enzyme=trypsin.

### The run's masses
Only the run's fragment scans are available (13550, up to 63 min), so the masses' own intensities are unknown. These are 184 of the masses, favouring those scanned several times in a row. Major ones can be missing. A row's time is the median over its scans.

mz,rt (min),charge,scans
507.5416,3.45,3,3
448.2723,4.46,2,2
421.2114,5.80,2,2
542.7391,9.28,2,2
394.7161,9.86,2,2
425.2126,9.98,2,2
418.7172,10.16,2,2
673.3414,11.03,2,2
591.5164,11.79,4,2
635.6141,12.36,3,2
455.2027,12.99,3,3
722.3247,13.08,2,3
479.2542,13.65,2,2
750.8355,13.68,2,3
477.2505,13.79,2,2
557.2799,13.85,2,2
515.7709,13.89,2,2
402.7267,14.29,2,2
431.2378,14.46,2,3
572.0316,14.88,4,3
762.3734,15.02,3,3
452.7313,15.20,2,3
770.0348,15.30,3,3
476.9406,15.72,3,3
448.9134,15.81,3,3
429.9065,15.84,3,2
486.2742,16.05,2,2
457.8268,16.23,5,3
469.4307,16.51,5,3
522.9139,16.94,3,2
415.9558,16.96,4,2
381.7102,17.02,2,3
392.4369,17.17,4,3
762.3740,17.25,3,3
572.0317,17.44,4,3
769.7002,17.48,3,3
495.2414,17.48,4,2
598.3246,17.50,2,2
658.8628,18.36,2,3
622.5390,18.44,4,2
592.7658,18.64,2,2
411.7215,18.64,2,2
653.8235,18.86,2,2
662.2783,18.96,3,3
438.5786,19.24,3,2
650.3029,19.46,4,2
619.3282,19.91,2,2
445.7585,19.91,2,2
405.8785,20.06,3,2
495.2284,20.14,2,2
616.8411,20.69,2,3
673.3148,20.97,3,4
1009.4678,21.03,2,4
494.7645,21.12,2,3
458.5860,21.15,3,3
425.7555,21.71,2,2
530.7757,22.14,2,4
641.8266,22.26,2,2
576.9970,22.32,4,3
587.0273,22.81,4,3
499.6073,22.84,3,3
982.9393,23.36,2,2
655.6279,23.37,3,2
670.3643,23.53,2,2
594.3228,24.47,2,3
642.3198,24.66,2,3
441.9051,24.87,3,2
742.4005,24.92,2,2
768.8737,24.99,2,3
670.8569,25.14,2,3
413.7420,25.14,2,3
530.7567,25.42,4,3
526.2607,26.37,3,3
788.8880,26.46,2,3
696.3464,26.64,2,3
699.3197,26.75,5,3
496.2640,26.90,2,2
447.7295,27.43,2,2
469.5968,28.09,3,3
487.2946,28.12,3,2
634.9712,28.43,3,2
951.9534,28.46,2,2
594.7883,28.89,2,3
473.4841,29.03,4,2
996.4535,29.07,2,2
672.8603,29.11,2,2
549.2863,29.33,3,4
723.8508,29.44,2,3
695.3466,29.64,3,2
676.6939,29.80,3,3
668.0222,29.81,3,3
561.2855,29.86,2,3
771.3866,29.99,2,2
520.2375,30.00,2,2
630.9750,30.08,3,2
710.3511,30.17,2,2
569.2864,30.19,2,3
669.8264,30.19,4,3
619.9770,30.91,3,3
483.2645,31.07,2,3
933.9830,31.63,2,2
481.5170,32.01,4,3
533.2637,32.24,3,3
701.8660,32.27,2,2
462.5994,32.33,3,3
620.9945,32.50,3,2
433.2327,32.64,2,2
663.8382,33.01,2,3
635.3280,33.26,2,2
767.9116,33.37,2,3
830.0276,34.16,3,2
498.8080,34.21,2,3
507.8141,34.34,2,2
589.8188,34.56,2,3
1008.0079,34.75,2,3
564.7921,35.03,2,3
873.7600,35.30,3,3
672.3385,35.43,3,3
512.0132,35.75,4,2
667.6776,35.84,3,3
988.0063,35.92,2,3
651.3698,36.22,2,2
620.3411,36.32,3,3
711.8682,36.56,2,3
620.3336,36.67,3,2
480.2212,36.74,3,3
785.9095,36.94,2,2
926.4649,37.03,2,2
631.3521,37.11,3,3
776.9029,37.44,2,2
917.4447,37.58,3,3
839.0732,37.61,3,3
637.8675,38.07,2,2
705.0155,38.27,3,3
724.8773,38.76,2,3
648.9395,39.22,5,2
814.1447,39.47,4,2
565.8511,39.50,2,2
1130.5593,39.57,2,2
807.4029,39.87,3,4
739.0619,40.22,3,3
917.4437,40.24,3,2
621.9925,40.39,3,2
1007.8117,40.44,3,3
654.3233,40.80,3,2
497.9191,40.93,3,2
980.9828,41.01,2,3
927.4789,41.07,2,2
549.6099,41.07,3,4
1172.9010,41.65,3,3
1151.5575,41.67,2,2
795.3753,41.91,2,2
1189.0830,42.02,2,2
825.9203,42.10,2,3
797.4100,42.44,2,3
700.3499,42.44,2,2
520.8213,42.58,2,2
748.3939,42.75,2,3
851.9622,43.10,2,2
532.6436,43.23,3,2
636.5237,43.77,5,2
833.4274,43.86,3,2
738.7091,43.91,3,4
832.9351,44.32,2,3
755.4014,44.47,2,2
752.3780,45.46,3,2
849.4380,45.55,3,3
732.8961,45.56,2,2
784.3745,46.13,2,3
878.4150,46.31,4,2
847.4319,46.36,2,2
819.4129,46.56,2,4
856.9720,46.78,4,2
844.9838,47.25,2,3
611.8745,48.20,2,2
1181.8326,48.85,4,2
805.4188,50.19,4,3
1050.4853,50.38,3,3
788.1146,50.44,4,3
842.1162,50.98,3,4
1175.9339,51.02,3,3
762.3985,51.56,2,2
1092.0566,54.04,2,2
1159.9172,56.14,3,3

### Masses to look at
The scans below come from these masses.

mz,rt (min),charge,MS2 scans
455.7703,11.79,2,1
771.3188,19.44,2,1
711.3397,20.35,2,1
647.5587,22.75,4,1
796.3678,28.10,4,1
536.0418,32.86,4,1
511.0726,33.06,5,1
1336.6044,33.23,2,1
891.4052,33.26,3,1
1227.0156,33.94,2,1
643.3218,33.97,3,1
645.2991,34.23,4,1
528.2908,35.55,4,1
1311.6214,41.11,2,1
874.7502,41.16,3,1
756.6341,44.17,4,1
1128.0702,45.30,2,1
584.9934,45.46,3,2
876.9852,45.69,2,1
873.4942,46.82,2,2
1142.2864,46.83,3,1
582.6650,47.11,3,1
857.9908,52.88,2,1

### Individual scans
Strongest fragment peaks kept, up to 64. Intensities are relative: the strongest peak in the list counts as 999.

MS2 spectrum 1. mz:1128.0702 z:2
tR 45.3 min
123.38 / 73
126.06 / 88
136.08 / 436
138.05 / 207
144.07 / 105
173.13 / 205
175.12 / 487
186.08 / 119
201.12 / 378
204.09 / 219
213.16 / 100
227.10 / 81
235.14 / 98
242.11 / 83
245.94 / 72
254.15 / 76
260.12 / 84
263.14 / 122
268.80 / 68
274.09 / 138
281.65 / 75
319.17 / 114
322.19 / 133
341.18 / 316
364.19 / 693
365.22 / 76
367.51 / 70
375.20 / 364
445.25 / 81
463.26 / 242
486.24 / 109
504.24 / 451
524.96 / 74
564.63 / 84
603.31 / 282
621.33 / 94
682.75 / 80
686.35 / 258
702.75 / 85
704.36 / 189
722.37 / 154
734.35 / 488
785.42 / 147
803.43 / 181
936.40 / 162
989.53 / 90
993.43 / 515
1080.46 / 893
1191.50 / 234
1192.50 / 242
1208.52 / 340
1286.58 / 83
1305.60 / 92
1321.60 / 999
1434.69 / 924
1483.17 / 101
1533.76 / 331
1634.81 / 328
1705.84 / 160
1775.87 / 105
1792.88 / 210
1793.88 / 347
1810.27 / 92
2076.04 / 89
Ion assignments: 175.12 is y1 +R, 375.20 is y3 +AE, 504.24 is y4 +E, 603.31 is y5 +V, 734.35 is y6 +M, 936.40 is y8 +SD, 993.43 is y9 +G, 1080.46 is y10 +S, 1208.52 is y11 +Q, 1321.60 is y12 +L, 1434.69 is y13 +I, 1533.76 is y14 +V, 1634.81 is y15 +T, 1705.84 is y16 +A, 1792.88 is y17 +S, 201.12 is b2 +SI, 364.19 is b3 +Y, 463.26 is b4 +V, 621.33 is b6 +SA, 722.37 is b7 +T, 486.24 is y4-H2O, 1191.50 is y11-NH3, 445.25 is b4-H2O, 704.36 is b7-H2O, 803.43 is b8-H2O, 173.13 is a2, 213.16 is internal VI, 235.14 is internal YV-CO, 242.11 is internal SAT-H2O, 260.12 is internal SAT, 263.14 is internal YV, 136.08 is immonium Y, 1192.50 is y11-NH3 iso1, 1793.88 is y17 iso1
Ranked matches:
- SIYVSATVILQSGSDMVEAER - 0.99

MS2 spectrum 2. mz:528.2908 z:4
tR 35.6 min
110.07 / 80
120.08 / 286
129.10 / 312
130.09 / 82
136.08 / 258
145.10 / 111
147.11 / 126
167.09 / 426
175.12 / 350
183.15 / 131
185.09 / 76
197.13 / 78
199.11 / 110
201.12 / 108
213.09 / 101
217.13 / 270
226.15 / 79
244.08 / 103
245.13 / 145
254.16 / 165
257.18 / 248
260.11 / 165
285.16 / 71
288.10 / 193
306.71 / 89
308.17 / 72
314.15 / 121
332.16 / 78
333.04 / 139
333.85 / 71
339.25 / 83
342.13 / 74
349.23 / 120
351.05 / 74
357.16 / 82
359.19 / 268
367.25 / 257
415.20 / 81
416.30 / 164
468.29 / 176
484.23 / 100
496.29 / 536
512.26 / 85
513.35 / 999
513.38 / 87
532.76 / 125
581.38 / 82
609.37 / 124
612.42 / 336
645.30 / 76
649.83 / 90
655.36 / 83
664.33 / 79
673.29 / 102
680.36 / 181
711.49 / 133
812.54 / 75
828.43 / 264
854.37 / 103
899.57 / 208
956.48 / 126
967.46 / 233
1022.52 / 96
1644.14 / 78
Ion assignments: 175.12 is y1 +R, 416.30 is y3 +LK, 513.35 is y4 +P, 257.18 is y4²⁺, 612.42 is y5 +V, 306.71 is y5²⁺, 711.49 is y6 +V, 812.54 is y7 +T, 899.57 is y8 +S, 288.10 is b2 +[Delta:H(2)C(2)]-TC[Carbamidomethyl], 854.37 is b7, 967.46 is b8 +L, 484.23 is b8²⁺, 532.76 is b9²⁺ +P, 260.11 is a2, 357.16 is a3, 314.15 is internal PFS-H2O, 332.16 is internal PFS, 342.13 is internal PDE, 680.36 is internal PKPDEL, 120.08 is immonium F
Ranked matches:
- [Delta:H(2)C(2)]-TC[Carbamidomethyl]PKPDELPFSTVVPLKR - 0.80
- anything else - 0.20

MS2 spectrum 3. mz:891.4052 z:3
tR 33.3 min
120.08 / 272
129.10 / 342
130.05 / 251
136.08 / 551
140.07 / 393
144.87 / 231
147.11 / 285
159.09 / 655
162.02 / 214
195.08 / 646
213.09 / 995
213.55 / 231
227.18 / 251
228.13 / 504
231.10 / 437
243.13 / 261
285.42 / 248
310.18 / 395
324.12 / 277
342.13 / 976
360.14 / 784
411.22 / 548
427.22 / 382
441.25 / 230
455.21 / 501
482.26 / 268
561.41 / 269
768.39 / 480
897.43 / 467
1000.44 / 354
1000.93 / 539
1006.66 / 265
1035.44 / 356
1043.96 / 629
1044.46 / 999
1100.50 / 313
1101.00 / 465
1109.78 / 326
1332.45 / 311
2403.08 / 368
Ion assignments: 147.11 is y1 +K, 310.18 is y2 +Y, 411.22 is y3 +T, 482.26 is y4 +A, 768.39 is y7 +GTQ, 897.43 is y8 +E, 1000.44 is y17²⁺, 1043.96 is y18²⁺ +S, 1100.50 is y19²⁺ +L, 231.10 is b2 +ET, 360.14 is b3 +E, 129.10 is y1-H2O, 1035.44 is y18-NH3²⁺, 213.09 is b2-H2O, 342.13 is b3-H2O, 455.21 is b4-H2O, 227.18 is internal IL, 243.13 is internal EI, 136.08 is immonium Y, 159.09 is immonium W, 1000.93 is y17²⁺ iso1, 1044.46 is y18²⁺ iso1, 1101.00 is y19²⁺ iso1
Ranked matches:
- ETEILSGSWTEQTYQEGTQATYK with a sodium ion in place of a proton (+21.982 Da) (unlocalised) - 0.90

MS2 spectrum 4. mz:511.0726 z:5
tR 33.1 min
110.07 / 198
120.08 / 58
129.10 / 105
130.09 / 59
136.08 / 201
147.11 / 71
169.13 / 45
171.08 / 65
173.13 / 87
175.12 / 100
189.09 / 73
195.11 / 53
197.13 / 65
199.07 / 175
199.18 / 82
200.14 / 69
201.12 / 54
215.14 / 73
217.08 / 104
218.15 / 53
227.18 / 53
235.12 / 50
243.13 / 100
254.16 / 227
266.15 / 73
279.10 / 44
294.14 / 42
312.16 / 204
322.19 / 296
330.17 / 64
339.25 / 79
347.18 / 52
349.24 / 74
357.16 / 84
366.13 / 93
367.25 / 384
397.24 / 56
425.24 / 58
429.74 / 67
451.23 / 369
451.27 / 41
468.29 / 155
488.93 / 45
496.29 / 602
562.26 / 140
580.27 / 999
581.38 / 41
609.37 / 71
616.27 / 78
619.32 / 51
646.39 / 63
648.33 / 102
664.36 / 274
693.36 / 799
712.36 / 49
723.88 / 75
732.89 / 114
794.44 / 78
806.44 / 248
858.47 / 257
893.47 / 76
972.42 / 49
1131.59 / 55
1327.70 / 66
Ion assignments: 147.11 is y1 +K, 218.15 is y2 +A, 646.39 is y6, 858.47 is y8 +PD, 429.74 is y8²⁺, 1131.59 is y10 +C[Carbamidomethyl]L, 1327.70 is y12 +PV, 664.36 is y12²⁺, 732.89 is y13²⁺ +H, 488.93 is y13³⁺, 619.32 is y16³⁺ +DYI, 648.33 is y17³⁺ +S, 254.16 is b2 +RP, 367.25 is b3 +I, 496.29 is b4 +E, 609.37 is b5 +L, 129.10 is y1-H2O, 130.09 is y1-NH3, 200.14 is y2-H2O, 201.12 is y2-NH3, 723.88 is y13-H2O²⁺, 349.24 is b3-H2O, 175.12 is b3-H2O²⁺, 339.25 is a3, 468.29 is a4, 581.38 is a5, 357.16 is internal PVC[Carbamidomethyl], 366.13 is internal SDY, 110.07 is immonium H, 136.08 is immonium Y
Ranked matches:
- RPIELSDYIHPVC[Carbamidomethyl]LPDKQTAAK - 0.99
Probably co-isolated: ESLLEEFR/2 at m/z 511.76, with 217.08 is b2, 322.19 is y2, 330.17 is b3, 451.23 is y3, 580.27 is y4, 693.36 is y5, 806.44 is y6, 893.47 is y7

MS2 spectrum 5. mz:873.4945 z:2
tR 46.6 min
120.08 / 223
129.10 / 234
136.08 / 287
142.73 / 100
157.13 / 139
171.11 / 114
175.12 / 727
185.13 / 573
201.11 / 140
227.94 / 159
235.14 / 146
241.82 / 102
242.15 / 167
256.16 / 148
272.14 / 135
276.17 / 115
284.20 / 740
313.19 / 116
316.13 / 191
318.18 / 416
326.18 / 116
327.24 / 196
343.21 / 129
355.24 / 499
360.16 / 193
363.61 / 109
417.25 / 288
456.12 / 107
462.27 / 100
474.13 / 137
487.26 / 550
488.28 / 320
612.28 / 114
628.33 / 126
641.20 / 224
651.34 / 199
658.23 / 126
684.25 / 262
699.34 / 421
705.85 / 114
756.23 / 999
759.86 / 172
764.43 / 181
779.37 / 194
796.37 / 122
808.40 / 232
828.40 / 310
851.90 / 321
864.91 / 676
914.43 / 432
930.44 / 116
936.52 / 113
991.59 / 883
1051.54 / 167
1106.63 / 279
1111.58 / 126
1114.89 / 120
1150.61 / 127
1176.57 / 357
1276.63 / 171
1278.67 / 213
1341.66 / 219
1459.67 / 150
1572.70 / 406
Ion assignments: nothing assigned
Ranked matches: no peptide assigned

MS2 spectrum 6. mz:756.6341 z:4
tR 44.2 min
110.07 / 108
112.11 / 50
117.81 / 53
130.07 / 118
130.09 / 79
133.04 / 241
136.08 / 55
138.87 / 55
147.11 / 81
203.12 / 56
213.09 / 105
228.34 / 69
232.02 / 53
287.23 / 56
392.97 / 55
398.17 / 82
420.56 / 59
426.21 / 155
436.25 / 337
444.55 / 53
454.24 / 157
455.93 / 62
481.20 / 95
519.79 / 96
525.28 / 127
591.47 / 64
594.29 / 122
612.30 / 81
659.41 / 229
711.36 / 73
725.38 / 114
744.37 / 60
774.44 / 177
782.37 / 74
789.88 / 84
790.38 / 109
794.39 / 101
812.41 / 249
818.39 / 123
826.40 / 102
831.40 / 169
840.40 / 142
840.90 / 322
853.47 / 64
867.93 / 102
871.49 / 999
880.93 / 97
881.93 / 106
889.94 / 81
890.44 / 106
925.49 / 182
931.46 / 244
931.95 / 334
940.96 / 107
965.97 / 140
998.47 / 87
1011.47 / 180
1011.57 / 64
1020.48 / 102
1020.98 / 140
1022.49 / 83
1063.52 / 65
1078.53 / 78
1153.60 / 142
Ion assignments: 147.11 is y1 +K, 659.41 is y6, 774.44 is y7 +D, 871.49 is y8 +P, 436.25 is y8²⁺, 426.21 is b4, 525.28 is b5 +V, 711.36 is b6 +W, 812.41 is b7 +T, 925.49 is b8 +L, 519.79 is b9²⁺ +L, 1153.60 is b10 +D, 789.88 is b13²⁺ +QC[Carbamidomethyl]H, 840.40 is b14²⁺ +T, 889.94 is b15²⁺ +V, 1020.48 is b17²⁺ +TC[Carbamidomethyl], 130.09 is y1-NH3, 853.47 is y8-H2O, 794.39 is b7-H2O, 454.24 is b8-H2O²⁺, 831.40 is b14-H2O²⁺, 880.93 is b15-H2O²⁺, 931.46 is b16-H2O²⁺, 931.95 is b16-NH3²⁺, 1011.47 is b17-H2O²⁺, 213.09 is internal PD, 398.17 is internal PDGQ, 612.30 is internal PDGQTL, 110.07 is immonium H, 133.04 is immonium C(cam), 790.38 is b13²⁺ iso1, 890.44 is b15²⁺ iso1, 1020.98 is b17²⁺ iso1
Ranked matches:
- RPGDVWTLLDQC[Carbamidomethyl]HTVTC[Carbamidomethyl]LPDGQTLLK - 0.99

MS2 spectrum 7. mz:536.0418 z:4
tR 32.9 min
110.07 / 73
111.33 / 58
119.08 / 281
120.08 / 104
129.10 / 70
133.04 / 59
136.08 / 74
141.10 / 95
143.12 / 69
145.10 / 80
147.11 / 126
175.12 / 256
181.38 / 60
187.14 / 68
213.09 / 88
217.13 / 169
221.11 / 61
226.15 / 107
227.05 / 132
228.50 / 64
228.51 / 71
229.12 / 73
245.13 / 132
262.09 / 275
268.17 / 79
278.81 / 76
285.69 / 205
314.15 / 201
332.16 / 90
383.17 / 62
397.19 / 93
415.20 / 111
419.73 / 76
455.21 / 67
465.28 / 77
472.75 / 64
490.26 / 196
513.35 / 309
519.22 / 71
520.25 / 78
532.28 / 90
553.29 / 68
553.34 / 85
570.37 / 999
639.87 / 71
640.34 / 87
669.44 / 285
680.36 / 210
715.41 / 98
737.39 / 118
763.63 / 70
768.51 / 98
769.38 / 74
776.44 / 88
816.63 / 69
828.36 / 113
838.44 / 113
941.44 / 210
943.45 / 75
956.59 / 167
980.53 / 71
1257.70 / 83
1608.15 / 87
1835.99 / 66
Ion assignments: 175.12 is y1 +R, 570.37 is y4 +PLK[Carbamidomethyl], 285.69 is y4²⁺, 669.44 is y5 +V, 768.51 is y6 +V, 956.59 is y8 +ST, 262.09 is b2 +TC[Carbamidomethyl], 828.36 is b7, 941.44 is b8 +L, 553.34 is y4-NH3, 314.15 is internal PFS-H2O, 332.16 is internal PFS, 455.21 is internal PDEL, 532.28 is internal PFSTV, 680.36 is internal PKPDEL, 120.08 is immonium F, 133.04 is immonium C(cam)
Ranked matches:
- TC[Carbamidomethyl]PKPDELPFSTVVPLK[Carbamidomethyl]R - 0.40
- anything else - 0.60

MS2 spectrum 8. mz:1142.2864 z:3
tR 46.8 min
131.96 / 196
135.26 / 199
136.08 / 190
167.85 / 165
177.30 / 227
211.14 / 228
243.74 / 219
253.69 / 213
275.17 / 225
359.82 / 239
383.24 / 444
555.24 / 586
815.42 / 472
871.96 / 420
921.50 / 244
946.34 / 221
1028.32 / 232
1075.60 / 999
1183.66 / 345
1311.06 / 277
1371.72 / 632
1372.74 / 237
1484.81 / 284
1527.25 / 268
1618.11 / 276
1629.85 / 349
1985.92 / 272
Ion assignments: 383.24 is y3 +HVK, 1183.66 is y12, 1371.72 is y14 +ST, 1484.81 is y15 +L, 1075.60 is b9, 1629.85 is b14, 815.42 is b14²⁺, 871.96 is b15²⁺ +L, 921.50 is b16²⁺ +V, 211.14 is internal PI, 555.24 is internal PLNDD, 136.08 is immonium Y
Ranked matches:
- YFLGRPIEVPLNDDLVVLSTGQSSGLATVHVK - 0.90

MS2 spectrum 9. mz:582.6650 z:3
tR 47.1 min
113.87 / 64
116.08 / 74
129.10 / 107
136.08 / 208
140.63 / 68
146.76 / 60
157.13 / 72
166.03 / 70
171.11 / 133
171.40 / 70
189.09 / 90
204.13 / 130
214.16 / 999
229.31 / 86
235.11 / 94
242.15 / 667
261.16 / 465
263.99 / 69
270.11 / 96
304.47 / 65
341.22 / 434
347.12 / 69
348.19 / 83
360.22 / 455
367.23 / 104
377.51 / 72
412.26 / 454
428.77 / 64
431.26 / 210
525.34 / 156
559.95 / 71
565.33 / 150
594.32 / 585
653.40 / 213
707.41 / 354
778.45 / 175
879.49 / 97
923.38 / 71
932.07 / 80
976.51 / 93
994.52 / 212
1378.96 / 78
Ion assignments: 204.13 is y2 +GK, 261.16 is y3 +G, 360.22 is y4 +V, 431.26 is y5 +A, 594.32 is y6 +Y, 707.41 is y7 +L, 778.45 is y8 +A, 879.49 is y9 +T, 994.52 is y10 +D, 242.15 is b2 +[Carbamidomethyl]-AL, 341.22 is b3 +V, 412.26 is b4 +A, 525.34 is b5 +L, 653.40 is b7 +GA, 129.10 is y1-H2O, 976.51 is y10-H2O, 214.16 is a2, 171.11 is internal VA, 235.11 is internal YA, 348.19 is internal ALY, 136.08 is immonium Y
Ranked matches:
- [Carbamidomethyl]-ALVALGAVDTALYAVGGK - 0.75
- anything else - 0.25

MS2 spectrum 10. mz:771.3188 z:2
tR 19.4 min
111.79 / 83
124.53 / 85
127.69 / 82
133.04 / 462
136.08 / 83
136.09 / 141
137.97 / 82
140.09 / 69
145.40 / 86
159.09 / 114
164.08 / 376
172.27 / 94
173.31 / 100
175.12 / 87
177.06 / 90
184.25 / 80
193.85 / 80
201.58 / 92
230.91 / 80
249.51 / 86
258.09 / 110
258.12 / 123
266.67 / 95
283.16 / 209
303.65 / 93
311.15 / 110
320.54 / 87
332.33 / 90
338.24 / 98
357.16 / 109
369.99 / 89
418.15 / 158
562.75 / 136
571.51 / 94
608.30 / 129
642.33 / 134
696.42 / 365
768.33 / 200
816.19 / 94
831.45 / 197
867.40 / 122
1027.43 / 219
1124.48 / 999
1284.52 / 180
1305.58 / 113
Ion assignments: 175.12 is y1 +R, 608.30 is y6, 768.33 is y7 +C[Carbamidomethyl], 867.40 is y8 +V, 1027.43 is y9 +C[Carbamidomethyl], 1124.48 is y10 +P, 562.75 is y10²⁺, 1284.52 is y11 +C[Carbamidomethyl], 258.12 is b2 +WA, 418.15 is b3 +C[Carbamidomethyl], 357.16 is internal PC[Carbamidomethyl]V, 133.04 is immonium C(cam), 159.09 is immonium W
Ranked matches:
- WAC[Carbamidomethyl]PC[Carbamidomethyl]VC[Carbamidomethyl]TGSSTR - 0.99

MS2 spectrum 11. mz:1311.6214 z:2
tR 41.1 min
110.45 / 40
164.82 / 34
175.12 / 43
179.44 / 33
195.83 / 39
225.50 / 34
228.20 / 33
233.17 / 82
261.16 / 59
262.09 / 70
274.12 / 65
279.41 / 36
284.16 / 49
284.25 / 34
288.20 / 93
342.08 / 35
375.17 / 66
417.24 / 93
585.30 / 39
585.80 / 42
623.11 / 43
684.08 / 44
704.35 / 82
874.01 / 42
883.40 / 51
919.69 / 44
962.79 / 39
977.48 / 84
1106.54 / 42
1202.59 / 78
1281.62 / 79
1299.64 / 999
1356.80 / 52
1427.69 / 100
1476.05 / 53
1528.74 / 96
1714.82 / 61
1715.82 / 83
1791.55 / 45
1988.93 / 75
Ion assignments: 175.12 is y1 +R, 288.20 is y2 +L, 417.24 is y3 +E, 704.35 is y6 +ATD, 977.48 is y8 +C[Carbamidomethyl]I, 1202.59 is y10 +PQ, 1299.64 is y11 +P, 1427.69 is y12 +Q, 1528.74 is y13 +T, 1714.82 is y14 +W, 261.16 is b2 +FI, 1281.62 is y11-H2O, 233.17 is a2, 262.09 is internal TC[Carbamidomethyl], 274.12 is internal C[Carbamidomethyl]I, 375.17 is internal ITC[Carbamidomethyl], 1715.82 is y14 iso1
Ranked matches:
- FITC[Carbamidomethyl]ISGEWTQPPQC[Carbamidomethyl]IATDELR - 0.99

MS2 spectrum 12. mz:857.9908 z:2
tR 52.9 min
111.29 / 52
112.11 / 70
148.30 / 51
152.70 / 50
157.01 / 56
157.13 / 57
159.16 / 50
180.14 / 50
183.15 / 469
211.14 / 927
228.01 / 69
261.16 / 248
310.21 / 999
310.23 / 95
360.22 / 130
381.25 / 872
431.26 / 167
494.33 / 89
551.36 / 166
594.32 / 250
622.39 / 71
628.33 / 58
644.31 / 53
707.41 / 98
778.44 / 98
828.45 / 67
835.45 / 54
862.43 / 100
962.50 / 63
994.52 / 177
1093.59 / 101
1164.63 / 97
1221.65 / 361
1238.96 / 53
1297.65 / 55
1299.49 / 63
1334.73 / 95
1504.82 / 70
Ion assignments: 261.16 is y3 +GGK, 360.22 is y4 +V, 431.26 is y5 +A, 594.32 is y6 +Y, 707.41 is y7 +L, 778.44 is y8 +A, 994.52 is y10 +DT, 1093.59 is y11 +V, 1164.63 is y12 +A, 1221.65 is y13 +G, 1334.73 is y14 +L, 211.14 is b2 +[Delta:H(2)C(2)]-AL, 310.21 is b3 +V, 381.25 is b4 +A, 494.33 is b5 +L, 551.36 is b6 +G, 622.39 is b7 +A, 183.15 is a2
Ranked matches:
- [Delta:H(2)C(2)]-ALVALGAVDTALYAVGGK - 0.90

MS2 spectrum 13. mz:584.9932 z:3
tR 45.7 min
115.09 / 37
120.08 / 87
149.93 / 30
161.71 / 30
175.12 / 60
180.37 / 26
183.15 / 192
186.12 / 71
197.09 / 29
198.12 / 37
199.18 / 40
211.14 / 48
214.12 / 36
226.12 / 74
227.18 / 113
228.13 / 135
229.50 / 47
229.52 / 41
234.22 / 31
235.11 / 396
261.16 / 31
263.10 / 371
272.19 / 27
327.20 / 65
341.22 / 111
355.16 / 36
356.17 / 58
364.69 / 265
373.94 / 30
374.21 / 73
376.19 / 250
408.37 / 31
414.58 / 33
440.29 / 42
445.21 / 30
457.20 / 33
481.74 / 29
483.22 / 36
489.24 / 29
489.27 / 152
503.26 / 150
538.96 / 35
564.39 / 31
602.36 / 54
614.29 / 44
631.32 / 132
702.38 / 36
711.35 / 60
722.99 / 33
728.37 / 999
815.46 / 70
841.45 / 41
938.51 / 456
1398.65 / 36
Ion assignments: 175.12 is y1 +R, 374.21 is y3 +QA, 503.26 is y4 +E, 631.32 is y5 +Q, 728.37 is y6 +P, 364.69 is y6²⁺, 841.45 is y7 +I, 938.51 is y8 +P, 263.10 is b2 +DF, 376.19 is b3 +I, 489.27 is b4 +L, 602.36 is b5 +L, 815.46 is b7 +NV, 614.29 is y5-NH3, 711.35 is y6-NH3, 356.17 is y6-NH3²⁺, 235.11 is a2, 183.15 is internal PI-CO, 186.12 is internal NV-CO, 198.12 is internal PQ-CO, 199.18 is internal IL-CO, 211.14 is internal PI, 214.12 is internal NV, 226.12 is internal PQ, 227.18 is internal IL, 228.13 is internal LN, 261.16 is internal FI, 327.20 is internal LNV, 341.22 is internal LLN, 355.16 is internal PQE, 440.29 is internal LLNV, 457.20 is internal QEQA, 483.22 is internal PQEQ, 120.08 is immonium F
Ranked matches:
- DFILLNVPIPQEQAR - 0.99

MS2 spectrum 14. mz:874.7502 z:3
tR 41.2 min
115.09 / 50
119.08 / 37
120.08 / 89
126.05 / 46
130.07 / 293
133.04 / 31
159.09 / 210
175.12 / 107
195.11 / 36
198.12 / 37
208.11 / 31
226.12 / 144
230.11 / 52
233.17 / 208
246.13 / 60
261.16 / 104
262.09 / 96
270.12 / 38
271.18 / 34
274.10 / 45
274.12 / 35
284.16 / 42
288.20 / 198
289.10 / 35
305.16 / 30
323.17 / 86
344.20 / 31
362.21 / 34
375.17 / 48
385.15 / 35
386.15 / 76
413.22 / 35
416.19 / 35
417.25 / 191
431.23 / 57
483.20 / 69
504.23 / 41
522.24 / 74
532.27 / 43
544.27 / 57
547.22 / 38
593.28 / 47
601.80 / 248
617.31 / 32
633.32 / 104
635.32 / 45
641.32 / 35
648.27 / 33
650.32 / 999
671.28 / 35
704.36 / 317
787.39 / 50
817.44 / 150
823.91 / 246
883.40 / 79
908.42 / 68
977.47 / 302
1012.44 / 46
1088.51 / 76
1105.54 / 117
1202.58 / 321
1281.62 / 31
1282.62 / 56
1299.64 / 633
Same neutral mass as scan 11, at another charge and at about the same time. Shared peaks include that scan's b2, y1, y2, y3, y6, y8, y10 and y11.
Ion assignments: 175.12 is y1 +R, 288.20 is y2 +L, 417.25 is y3 +E, 532.27 is y4 +D, 633.32 is y5 +T, 704.36 is y6 +A, 817.44 is y7 +I, 977.47 is y8 +C[Carbamidomethyl], 1105.54 is y9 +Q, 1202.58 is y10 +P, 601.80 is y10²⁺, 1299.64 is y11 +P, 650.32 is y11²⁺, 261.16 is b2 +FI, 362.21 is b3 +T, 522.24 is b4 +C[Carbamidomethyl], 635.32 is b5 +I, 908.42 is b8 +SGE, 271.18 is y2-NH3, 1088.51 is y9-NH3, 544.27 is y9-H2O²⁺, 593.28 is y10-NH3²⁺, 1281.62 is y11-H2O, 1282.62 is y11-NH3, 641.32 is y11-H2O²⁺, 344.20 is b3-H2O, 504.23 is b4-H2O, 617.31 is b5-H2O, 233.17 is a2, 195.11 is internal PP, 198.12 is internal QP-CO, 226.12 is internal QP, 230.11 is internal TQ, 246.13 is internal C[Carbamidomethyl]I-CO, 262.09 is internal TC[Carbamidomethyl], 274.10 is internal SGE, 274.12 is internal C[Carbamidomethyl]I, 289.10 is internal QC[Carbamidomethyl], 323.17 is internal QPP, 375.17 is internal ITC[Carbamidomethyl], 386.15 is internal PQC[Carbamidomethyl], 416.19 is internal WTQ, 483.20 is internal PPQC[Carbamidomethyl], 120.08 is immonium F, 133.04 is immonium C(cam), 159.09 is immonium W
Ranked matches:
- FITC[Carbamidomethyl]ISGEWTQPPQC[Carbamidomethyl]IATDELR - 0.99

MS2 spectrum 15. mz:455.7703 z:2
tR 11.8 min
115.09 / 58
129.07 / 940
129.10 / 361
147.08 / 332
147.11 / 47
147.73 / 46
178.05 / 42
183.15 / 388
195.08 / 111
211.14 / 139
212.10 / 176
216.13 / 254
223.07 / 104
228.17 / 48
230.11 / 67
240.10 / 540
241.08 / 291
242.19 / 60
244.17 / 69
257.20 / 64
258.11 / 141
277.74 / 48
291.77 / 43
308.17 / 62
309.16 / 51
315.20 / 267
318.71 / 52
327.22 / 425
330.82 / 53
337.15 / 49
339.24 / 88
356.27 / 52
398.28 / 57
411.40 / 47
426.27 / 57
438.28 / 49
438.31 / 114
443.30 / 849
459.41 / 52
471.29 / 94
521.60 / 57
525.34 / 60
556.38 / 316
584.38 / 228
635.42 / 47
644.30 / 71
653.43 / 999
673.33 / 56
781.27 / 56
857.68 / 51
Ion assignments: 147.11 is y1 +K, 216.13 is y2 +S[Dehydrated], 315.20 is y3 +V, 443.30 is y4 +K, 556.38 is y5 +L, 653.43 is y6 +P, 327.22 is y6²⁺, 258.11 is b2 +EQ, 129.10 is y1-H2O, 426.27 is y4-NH3, 635.42 is y6-H2O, 318.71 is y6-NH3²⁺, 240.10 is b2-H2O, 241.08 is b2-NH3, 337.15 is b3-H2O, 230.11 is a2, 183.15 is internal PL-CO, 211.14 is internal PL, 228.17 is internal KV, 242.19 is internal LK, 339.24 is internal PLK, 438.31 is internal PLKV
Ranked matches:
- EQPLKVS[Dehydrated]K - 0.90

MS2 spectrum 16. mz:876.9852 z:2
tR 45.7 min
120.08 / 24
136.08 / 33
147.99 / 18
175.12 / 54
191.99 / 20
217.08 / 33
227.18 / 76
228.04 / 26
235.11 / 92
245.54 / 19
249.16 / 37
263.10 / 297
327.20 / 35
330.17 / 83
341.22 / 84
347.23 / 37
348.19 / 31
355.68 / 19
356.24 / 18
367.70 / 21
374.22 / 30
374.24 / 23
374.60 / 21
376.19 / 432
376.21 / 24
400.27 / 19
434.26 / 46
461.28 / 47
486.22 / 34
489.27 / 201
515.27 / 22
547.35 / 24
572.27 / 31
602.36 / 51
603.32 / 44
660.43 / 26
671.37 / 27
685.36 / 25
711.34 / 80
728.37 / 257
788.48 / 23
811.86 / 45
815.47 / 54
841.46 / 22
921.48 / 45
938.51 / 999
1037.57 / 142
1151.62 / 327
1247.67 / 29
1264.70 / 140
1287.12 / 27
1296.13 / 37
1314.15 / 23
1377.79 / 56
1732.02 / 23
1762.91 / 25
The same neutral mass as scan 13, in a different charge state and at about the same time. Recurring here: that scan's b4, b5, b7, y1, y3, y6, y7 and y8.
Ion assignments: 175.12 is y1 +R, 374.22 is y3 +QA, 728.37 is y6 +PQE, 841.46 is y7 +I, 938.51 is y8 +P, 1037.57 is y9 +V, 1151.62 is y10 +N, 1264.70 is y11 +L, 1377.79 is y12 +L, 263.10 is b2 +DF, 376.19 is b3 +I, 489.27 is b4 +L, 602.36 is b5 +L, 815.47 is b7 +NV, 711.34 is y6-NH3, 921.48 is y8-NH3, 1247.67 is y11-NH3, 235.11 is a2, 348.19 is a3, 461.28 is a4, 227.18 is internal IL, 327.20 is internal LNV, 341.22 is internal LLN, 374.24 is internal FIL, 120.08 is immonium F
Ranked matches:
- DFILLNVPIPQEQAR - 0.99

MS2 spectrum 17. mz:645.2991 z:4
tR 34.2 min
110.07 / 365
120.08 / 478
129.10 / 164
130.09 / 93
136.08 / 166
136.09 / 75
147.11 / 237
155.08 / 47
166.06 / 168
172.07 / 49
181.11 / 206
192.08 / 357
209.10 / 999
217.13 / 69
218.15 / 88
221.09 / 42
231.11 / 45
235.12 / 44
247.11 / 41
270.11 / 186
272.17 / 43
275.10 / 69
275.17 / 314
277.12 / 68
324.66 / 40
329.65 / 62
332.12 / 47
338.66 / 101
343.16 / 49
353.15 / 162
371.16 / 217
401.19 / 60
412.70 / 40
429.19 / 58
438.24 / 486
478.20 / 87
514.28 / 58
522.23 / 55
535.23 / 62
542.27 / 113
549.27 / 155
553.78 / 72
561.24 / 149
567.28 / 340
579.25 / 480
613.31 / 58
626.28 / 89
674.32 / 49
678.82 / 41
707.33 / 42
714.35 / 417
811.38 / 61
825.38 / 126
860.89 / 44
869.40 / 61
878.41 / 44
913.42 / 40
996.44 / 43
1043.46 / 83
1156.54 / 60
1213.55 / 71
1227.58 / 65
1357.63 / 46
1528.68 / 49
Ion assignments: nothing assigned
Ranked matches: none found

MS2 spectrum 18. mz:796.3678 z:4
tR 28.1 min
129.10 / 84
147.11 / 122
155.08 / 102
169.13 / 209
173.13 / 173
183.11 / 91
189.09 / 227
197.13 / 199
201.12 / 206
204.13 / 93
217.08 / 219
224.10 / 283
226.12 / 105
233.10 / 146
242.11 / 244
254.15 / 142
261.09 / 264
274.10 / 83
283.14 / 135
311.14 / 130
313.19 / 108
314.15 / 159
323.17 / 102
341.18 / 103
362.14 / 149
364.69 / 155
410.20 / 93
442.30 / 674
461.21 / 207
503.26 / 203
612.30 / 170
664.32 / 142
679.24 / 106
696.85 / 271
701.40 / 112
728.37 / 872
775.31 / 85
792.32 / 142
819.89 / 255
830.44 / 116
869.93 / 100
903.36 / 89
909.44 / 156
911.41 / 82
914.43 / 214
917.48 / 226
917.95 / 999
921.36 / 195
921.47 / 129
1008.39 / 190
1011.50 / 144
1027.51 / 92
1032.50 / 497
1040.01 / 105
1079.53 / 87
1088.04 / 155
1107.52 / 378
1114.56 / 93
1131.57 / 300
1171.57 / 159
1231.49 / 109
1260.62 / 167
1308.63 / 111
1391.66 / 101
Ion assignments: 147.11 is y1 +K, 204.13 is y2 +G, 503.26 is y5 +GNQ, 728.37 is y7 +PQ, 364.69 is y7²⁺, 914.43 is y9 +GE, 1027.51 is y10 +L, 1114.56 is y11 +S, 1171.57 is y12 +G, 1308.63 is y13 +H, 819.89 is y16²⁺ +GIC[Carbamidomethyl], 917.95 is y18²⁺ +PV, 612.30 is y18³⁺, 1088.04 is y22²⁺, 217.08 is b2 +SE, 274.10 is b3 +G, 679.24 is b7, 792.32 is b8 +L, 921.36 is b9 +E, 1008.39 is b10 +S, 129.10 is y1-H2O, 909.44 is y18-NH3²⁺, 903.36 is b9-H2O, 1231.49 is b13-H2O, 189.09 is a2, 155.08 is internal PG, 169.13 is internal VP-CO, 197.13 is internal VP, 224.10 is internal SPG-H2O, 226.12 is internal PQ, 242.11 is internal SPG, 254.15 is internal PVG, 283.14 is internal PQG, 341.18 is internal PGSV, 664.32 is internal PVGIC[Carbamidomethyl]H
Ranked matches:
- SEGSSC[Carbamidomethyl]ALESPGSVPVGIC[Carbamidomethyl]HGSLGEPQGNQGK - 0.99
Probably co-isolated: VTM[Oxidation]EVDAEC[Carbamidomethyl]VPVVK/2 at m/z 796.39, with 201.12 is b2, 442.30 is y4, 701.40 is y6, 830.44 is y7, 1391.66 is y12

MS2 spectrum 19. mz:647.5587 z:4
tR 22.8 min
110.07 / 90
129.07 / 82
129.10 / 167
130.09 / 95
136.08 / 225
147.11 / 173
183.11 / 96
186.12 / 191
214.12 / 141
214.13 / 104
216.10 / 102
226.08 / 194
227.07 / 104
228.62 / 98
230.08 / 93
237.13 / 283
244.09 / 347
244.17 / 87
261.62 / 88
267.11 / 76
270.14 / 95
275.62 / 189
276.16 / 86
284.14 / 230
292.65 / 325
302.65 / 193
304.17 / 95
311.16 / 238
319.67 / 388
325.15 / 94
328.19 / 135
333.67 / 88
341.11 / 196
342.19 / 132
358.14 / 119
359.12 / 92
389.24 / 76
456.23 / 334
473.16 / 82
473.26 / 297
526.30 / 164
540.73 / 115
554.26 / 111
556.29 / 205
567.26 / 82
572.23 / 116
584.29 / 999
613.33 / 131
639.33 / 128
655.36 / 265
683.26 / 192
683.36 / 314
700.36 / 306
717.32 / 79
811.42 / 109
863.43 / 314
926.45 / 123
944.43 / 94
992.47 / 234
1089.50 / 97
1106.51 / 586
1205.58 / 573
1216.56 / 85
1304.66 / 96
Ion assignments: 147.11 is y1 +K, 276.16 is y2 +E, 389.24 is y3 +L, 526.30 is y4 +H, 613.33 is y5 +S, 700.36 is y6 +S, 863.43 is y7 +Y, 992.47 is y8 +E, 1106.51 is y9 +N, 1205.58 is y10 +V, 1304.66 is y11 +V, 214.13 is b2 +GR, 342.19 is b3 +Q, 456.23 is b4 +N, 228.62 is b4²⁺, 584.29 is b5 +Q, 292.65 is b5²⁺, 683.36 is b6 +V, 811.42 is b7 +Q, 926.45 is b8 +D, 944.43 is b16²⁺, 129.10 is y1-H2O, 130.09 is y1-NH3, 1089.50 is y9-NH3, 567.26 is b5-NH3, 284.14 is b5-NH3²⁺, 333.67 is b6-NH3²⁺, 556.29 is a5, 655.36 is a6, 186.12 is internal NV-CO, 214.12 is internal NV, 216.10 is internal QD-CO, 230.08 is internal DN, 244.09 is internal QD, 341.11 is internal DNE-H2O, 358.14 is internal QDN, 359.12 is internal DNE, 473.16 is internal DNEN, 110.07 is immonium H, 136.08 is immonium Y
Ranked matches:
- GRQNQVQDNENVVNEYSSHLEK - 0.99

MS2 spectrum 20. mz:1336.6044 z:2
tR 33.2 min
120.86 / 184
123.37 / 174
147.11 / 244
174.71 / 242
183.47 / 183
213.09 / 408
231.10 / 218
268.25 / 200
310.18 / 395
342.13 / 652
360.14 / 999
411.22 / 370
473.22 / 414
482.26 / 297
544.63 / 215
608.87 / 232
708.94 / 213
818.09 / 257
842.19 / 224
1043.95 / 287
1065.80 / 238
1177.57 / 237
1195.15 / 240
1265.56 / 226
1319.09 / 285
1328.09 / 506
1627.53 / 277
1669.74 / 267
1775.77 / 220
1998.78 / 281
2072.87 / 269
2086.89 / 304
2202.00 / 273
Ion assignments: 147.11 is y1 +K, 310.18 is y2 +Y, 411.22 is y3 +T, 482.26 is y4 +A, 1669.74 is y14, 2086.89 is y18, 1043.95 is y18²⁺, 231.10 is b2 +ET, 360.14 is b3 +E, 473.22 is b4 +I, 1775.77 is b15, 213.09 is b2-H2O, 342.13 is b3-H2O, 1328.09 is prec-NH3²⁺
Ranked matches:
- ETEILSGSWTEQTYQEGTQATYK plus a sodium ion in place of a proton (+21.982 Da), site not determined - 0.40
- anything else - 0.60

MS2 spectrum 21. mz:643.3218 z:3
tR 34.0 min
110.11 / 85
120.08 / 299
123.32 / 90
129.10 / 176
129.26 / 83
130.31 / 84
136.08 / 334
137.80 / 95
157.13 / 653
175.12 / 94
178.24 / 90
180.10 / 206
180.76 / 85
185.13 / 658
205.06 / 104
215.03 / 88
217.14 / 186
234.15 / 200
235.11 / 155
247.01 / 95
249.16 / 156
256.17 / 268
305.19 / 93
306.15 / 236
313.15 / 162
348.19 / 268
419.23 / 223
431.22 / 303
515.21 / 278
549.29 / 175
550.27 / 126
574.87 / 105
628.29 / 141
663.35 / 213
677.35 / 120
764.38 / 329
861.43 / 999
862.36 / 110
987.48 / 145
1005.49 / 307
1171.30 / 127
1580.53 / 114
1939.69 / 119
Ion assignments: 234.15 is y2 +SK, 549.29 is y5 +SDI, 677.35 is y6 +Q, 764.38 is y7 +S, 861.43 is y8 +P, 431.22 is y8²⁺, 1005.49 is y10 +GS, 185.13 is b2 +LA, 256.17 is b3 +A, 419.23 is b4 +Y, 663.35 is b6 +LM, 129.10 is y1-H2O, 987.48 is y10-H2O, 157.13 is a2, 205.06 is internal M[Oxidation]G, 235.11 is internal AY, 306.15 is internal AAY, 313.15 is internal PSQ, 348.19 is internal AYL, 515.21 is internal PSQSD, 628.29 is internal PSQSDI, 136.08 is immonium Y
Ranked matches:
- LAAYLMLM[Oxidation]GSPSQSDISK - 0.95

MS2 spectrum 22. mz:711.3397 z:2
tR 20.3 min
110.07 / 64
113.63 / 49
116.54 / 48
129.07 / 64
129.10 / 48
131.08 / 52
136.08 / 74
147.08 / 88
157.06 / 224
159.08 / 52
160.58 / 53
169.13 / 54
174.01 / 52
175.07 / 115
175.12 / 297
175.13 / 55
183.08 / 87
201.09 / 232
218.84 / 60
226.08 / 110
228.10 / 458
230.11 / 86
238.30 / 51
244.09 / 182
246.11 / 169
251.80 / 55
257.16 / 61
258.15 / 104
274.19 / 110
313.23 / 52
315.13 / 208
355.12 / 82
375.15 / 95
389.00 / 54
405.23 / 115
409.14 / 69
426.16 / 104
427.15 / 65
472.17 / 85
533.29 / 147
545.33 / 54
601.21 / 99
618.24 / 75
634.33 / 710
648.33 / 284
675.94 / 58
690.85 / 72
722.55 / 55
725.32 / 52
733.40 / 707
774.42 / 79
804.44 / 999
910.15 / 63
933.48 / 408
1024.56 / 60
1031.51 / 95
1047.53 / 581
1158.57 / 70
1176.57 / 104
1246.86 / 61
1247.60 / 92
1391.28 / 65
Ion assignments: 175.12 is y1 +R, 274.19 is y2 +V, 405.23 is y3 +M, 533.29 is y4 +Q, 634.33 is y5 +T, 733.40 is y6 +V, 804.44 is y7 +A, 933.48 is y8 +E, 1047.53 is y9 +N, 1176.57 is y10 +E, 1247.60 is y11 +A, 175.07 is b2 +SS, 246.11 is b3 +A, 375.15 is b4 +E, 618.24 is b6 +NE, 257.16 is y2-NH3, 157.06 is b2-H2O, 228.10 is b3-H2O, 472.17 is b5-NH3, 601.21 is b6-NH3, 147.08 is a2, 131.08 is internal SA-CO, 159.08 is internal SA, 183.08 is internal AE-H2O, 201.09 is internal AE, 226.08 is internal EN-H2O, 230.11 is internal TQ, 244.09 is internal EN, 315.13 is internal AEN
Ranked matches:
- SSAENEAVTQMVR - 0.99

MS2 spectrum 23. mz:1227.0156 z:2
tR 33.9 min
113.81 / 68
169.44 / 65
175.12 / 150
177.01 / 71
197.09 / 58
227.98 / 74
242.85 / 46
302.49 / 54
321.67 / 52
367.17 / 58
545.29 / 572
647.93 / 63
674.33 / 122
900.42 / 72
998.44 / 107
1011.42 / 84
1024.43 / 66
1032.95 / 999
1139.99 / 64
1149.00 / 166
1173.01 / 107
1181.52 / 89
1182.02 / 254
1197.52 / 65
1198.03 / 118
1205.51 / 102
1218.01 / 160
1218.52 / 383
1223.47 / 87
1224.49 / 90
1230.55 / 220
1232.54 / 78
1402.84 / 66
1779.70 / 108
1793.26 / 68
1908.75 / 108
Ion assignments: nothing assigned
Ranked matches: none found

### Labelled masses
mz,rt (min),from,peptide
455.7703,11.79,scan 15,EQPLKVS[Dehydrated]K
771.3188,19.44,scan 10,WAC[Carbamidomethyl]PC[Carbamidomethyl]VC[Carbamidomethyl]TGSSTR
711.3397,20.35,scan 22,SSAENEAVTQMVR
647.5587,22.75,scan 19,GRQNQVQDNENVVNEYSSHLEK
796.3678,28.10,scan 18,SEGSSC[Carbamidomethyl]ALESPGSVPVGIC[Carbamidomethyl]HGSLGEPQGNQGK
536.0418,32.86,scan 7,TC[Carbamidomethyl]PKPDELPFSTVVPLK[Carbamidomethyl]R (only a guess)
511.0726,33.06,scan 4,RPIELSDYIHPVC[Carbamidomethyl]LPDKQTAAK
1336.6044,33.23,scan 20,ETEILSGSWTEQTYQEGTQATYK with a sodium ion in place of a proton (+21.982 Da) (unlocalised) (only a guess)
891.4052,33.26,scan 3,ETEILSGSWTEQTYQEGTQATYK with a sodium ion in place of a proton (+21.982 Da); the site is not settled
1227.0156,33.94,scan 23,not assigned
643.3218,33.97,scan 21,LAAYLMLM[Oxidation]GSPSQSDISK
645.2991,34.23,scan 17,not assigned
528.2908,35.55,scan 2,[Delta:H(2)C(2)]-TC[Carbamidomethyl]PKPDELPFSTVVPLKR (uncertain)
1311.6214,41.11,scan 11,FITC[Carbamidomethyl]ISGEWTQPPQC[Carbamidomethyl]IATDELR
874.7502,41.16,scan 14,FITC[Carbamidomethyl]ISGEWTQPPQC[Carbamidomethyl]IATDELR
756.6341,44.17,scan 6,RPGDVWTLLDQC[Carbamidomethyl]HTVTC[Carbamidomethyl]LPDGQTLLK
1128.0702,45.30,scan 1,SIYVSATVILQSGSDMVEAER
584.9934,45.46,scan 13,DFILLNVPIPQEQAR
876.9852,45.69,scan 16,DFILLNVPIPQEQAR
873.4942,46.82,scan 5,not assigned
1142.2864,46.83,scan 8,YFLGRPIEVPLNDDLVVLSTGQSSGLATVHVK
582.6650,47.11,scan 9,[Carbamidomethyl]-ALVALGAVDTALYAVGGK (uncertain)
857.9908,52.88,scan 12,[Delta:H(2)C(2)]-ALVALGAVDTALYAVGGK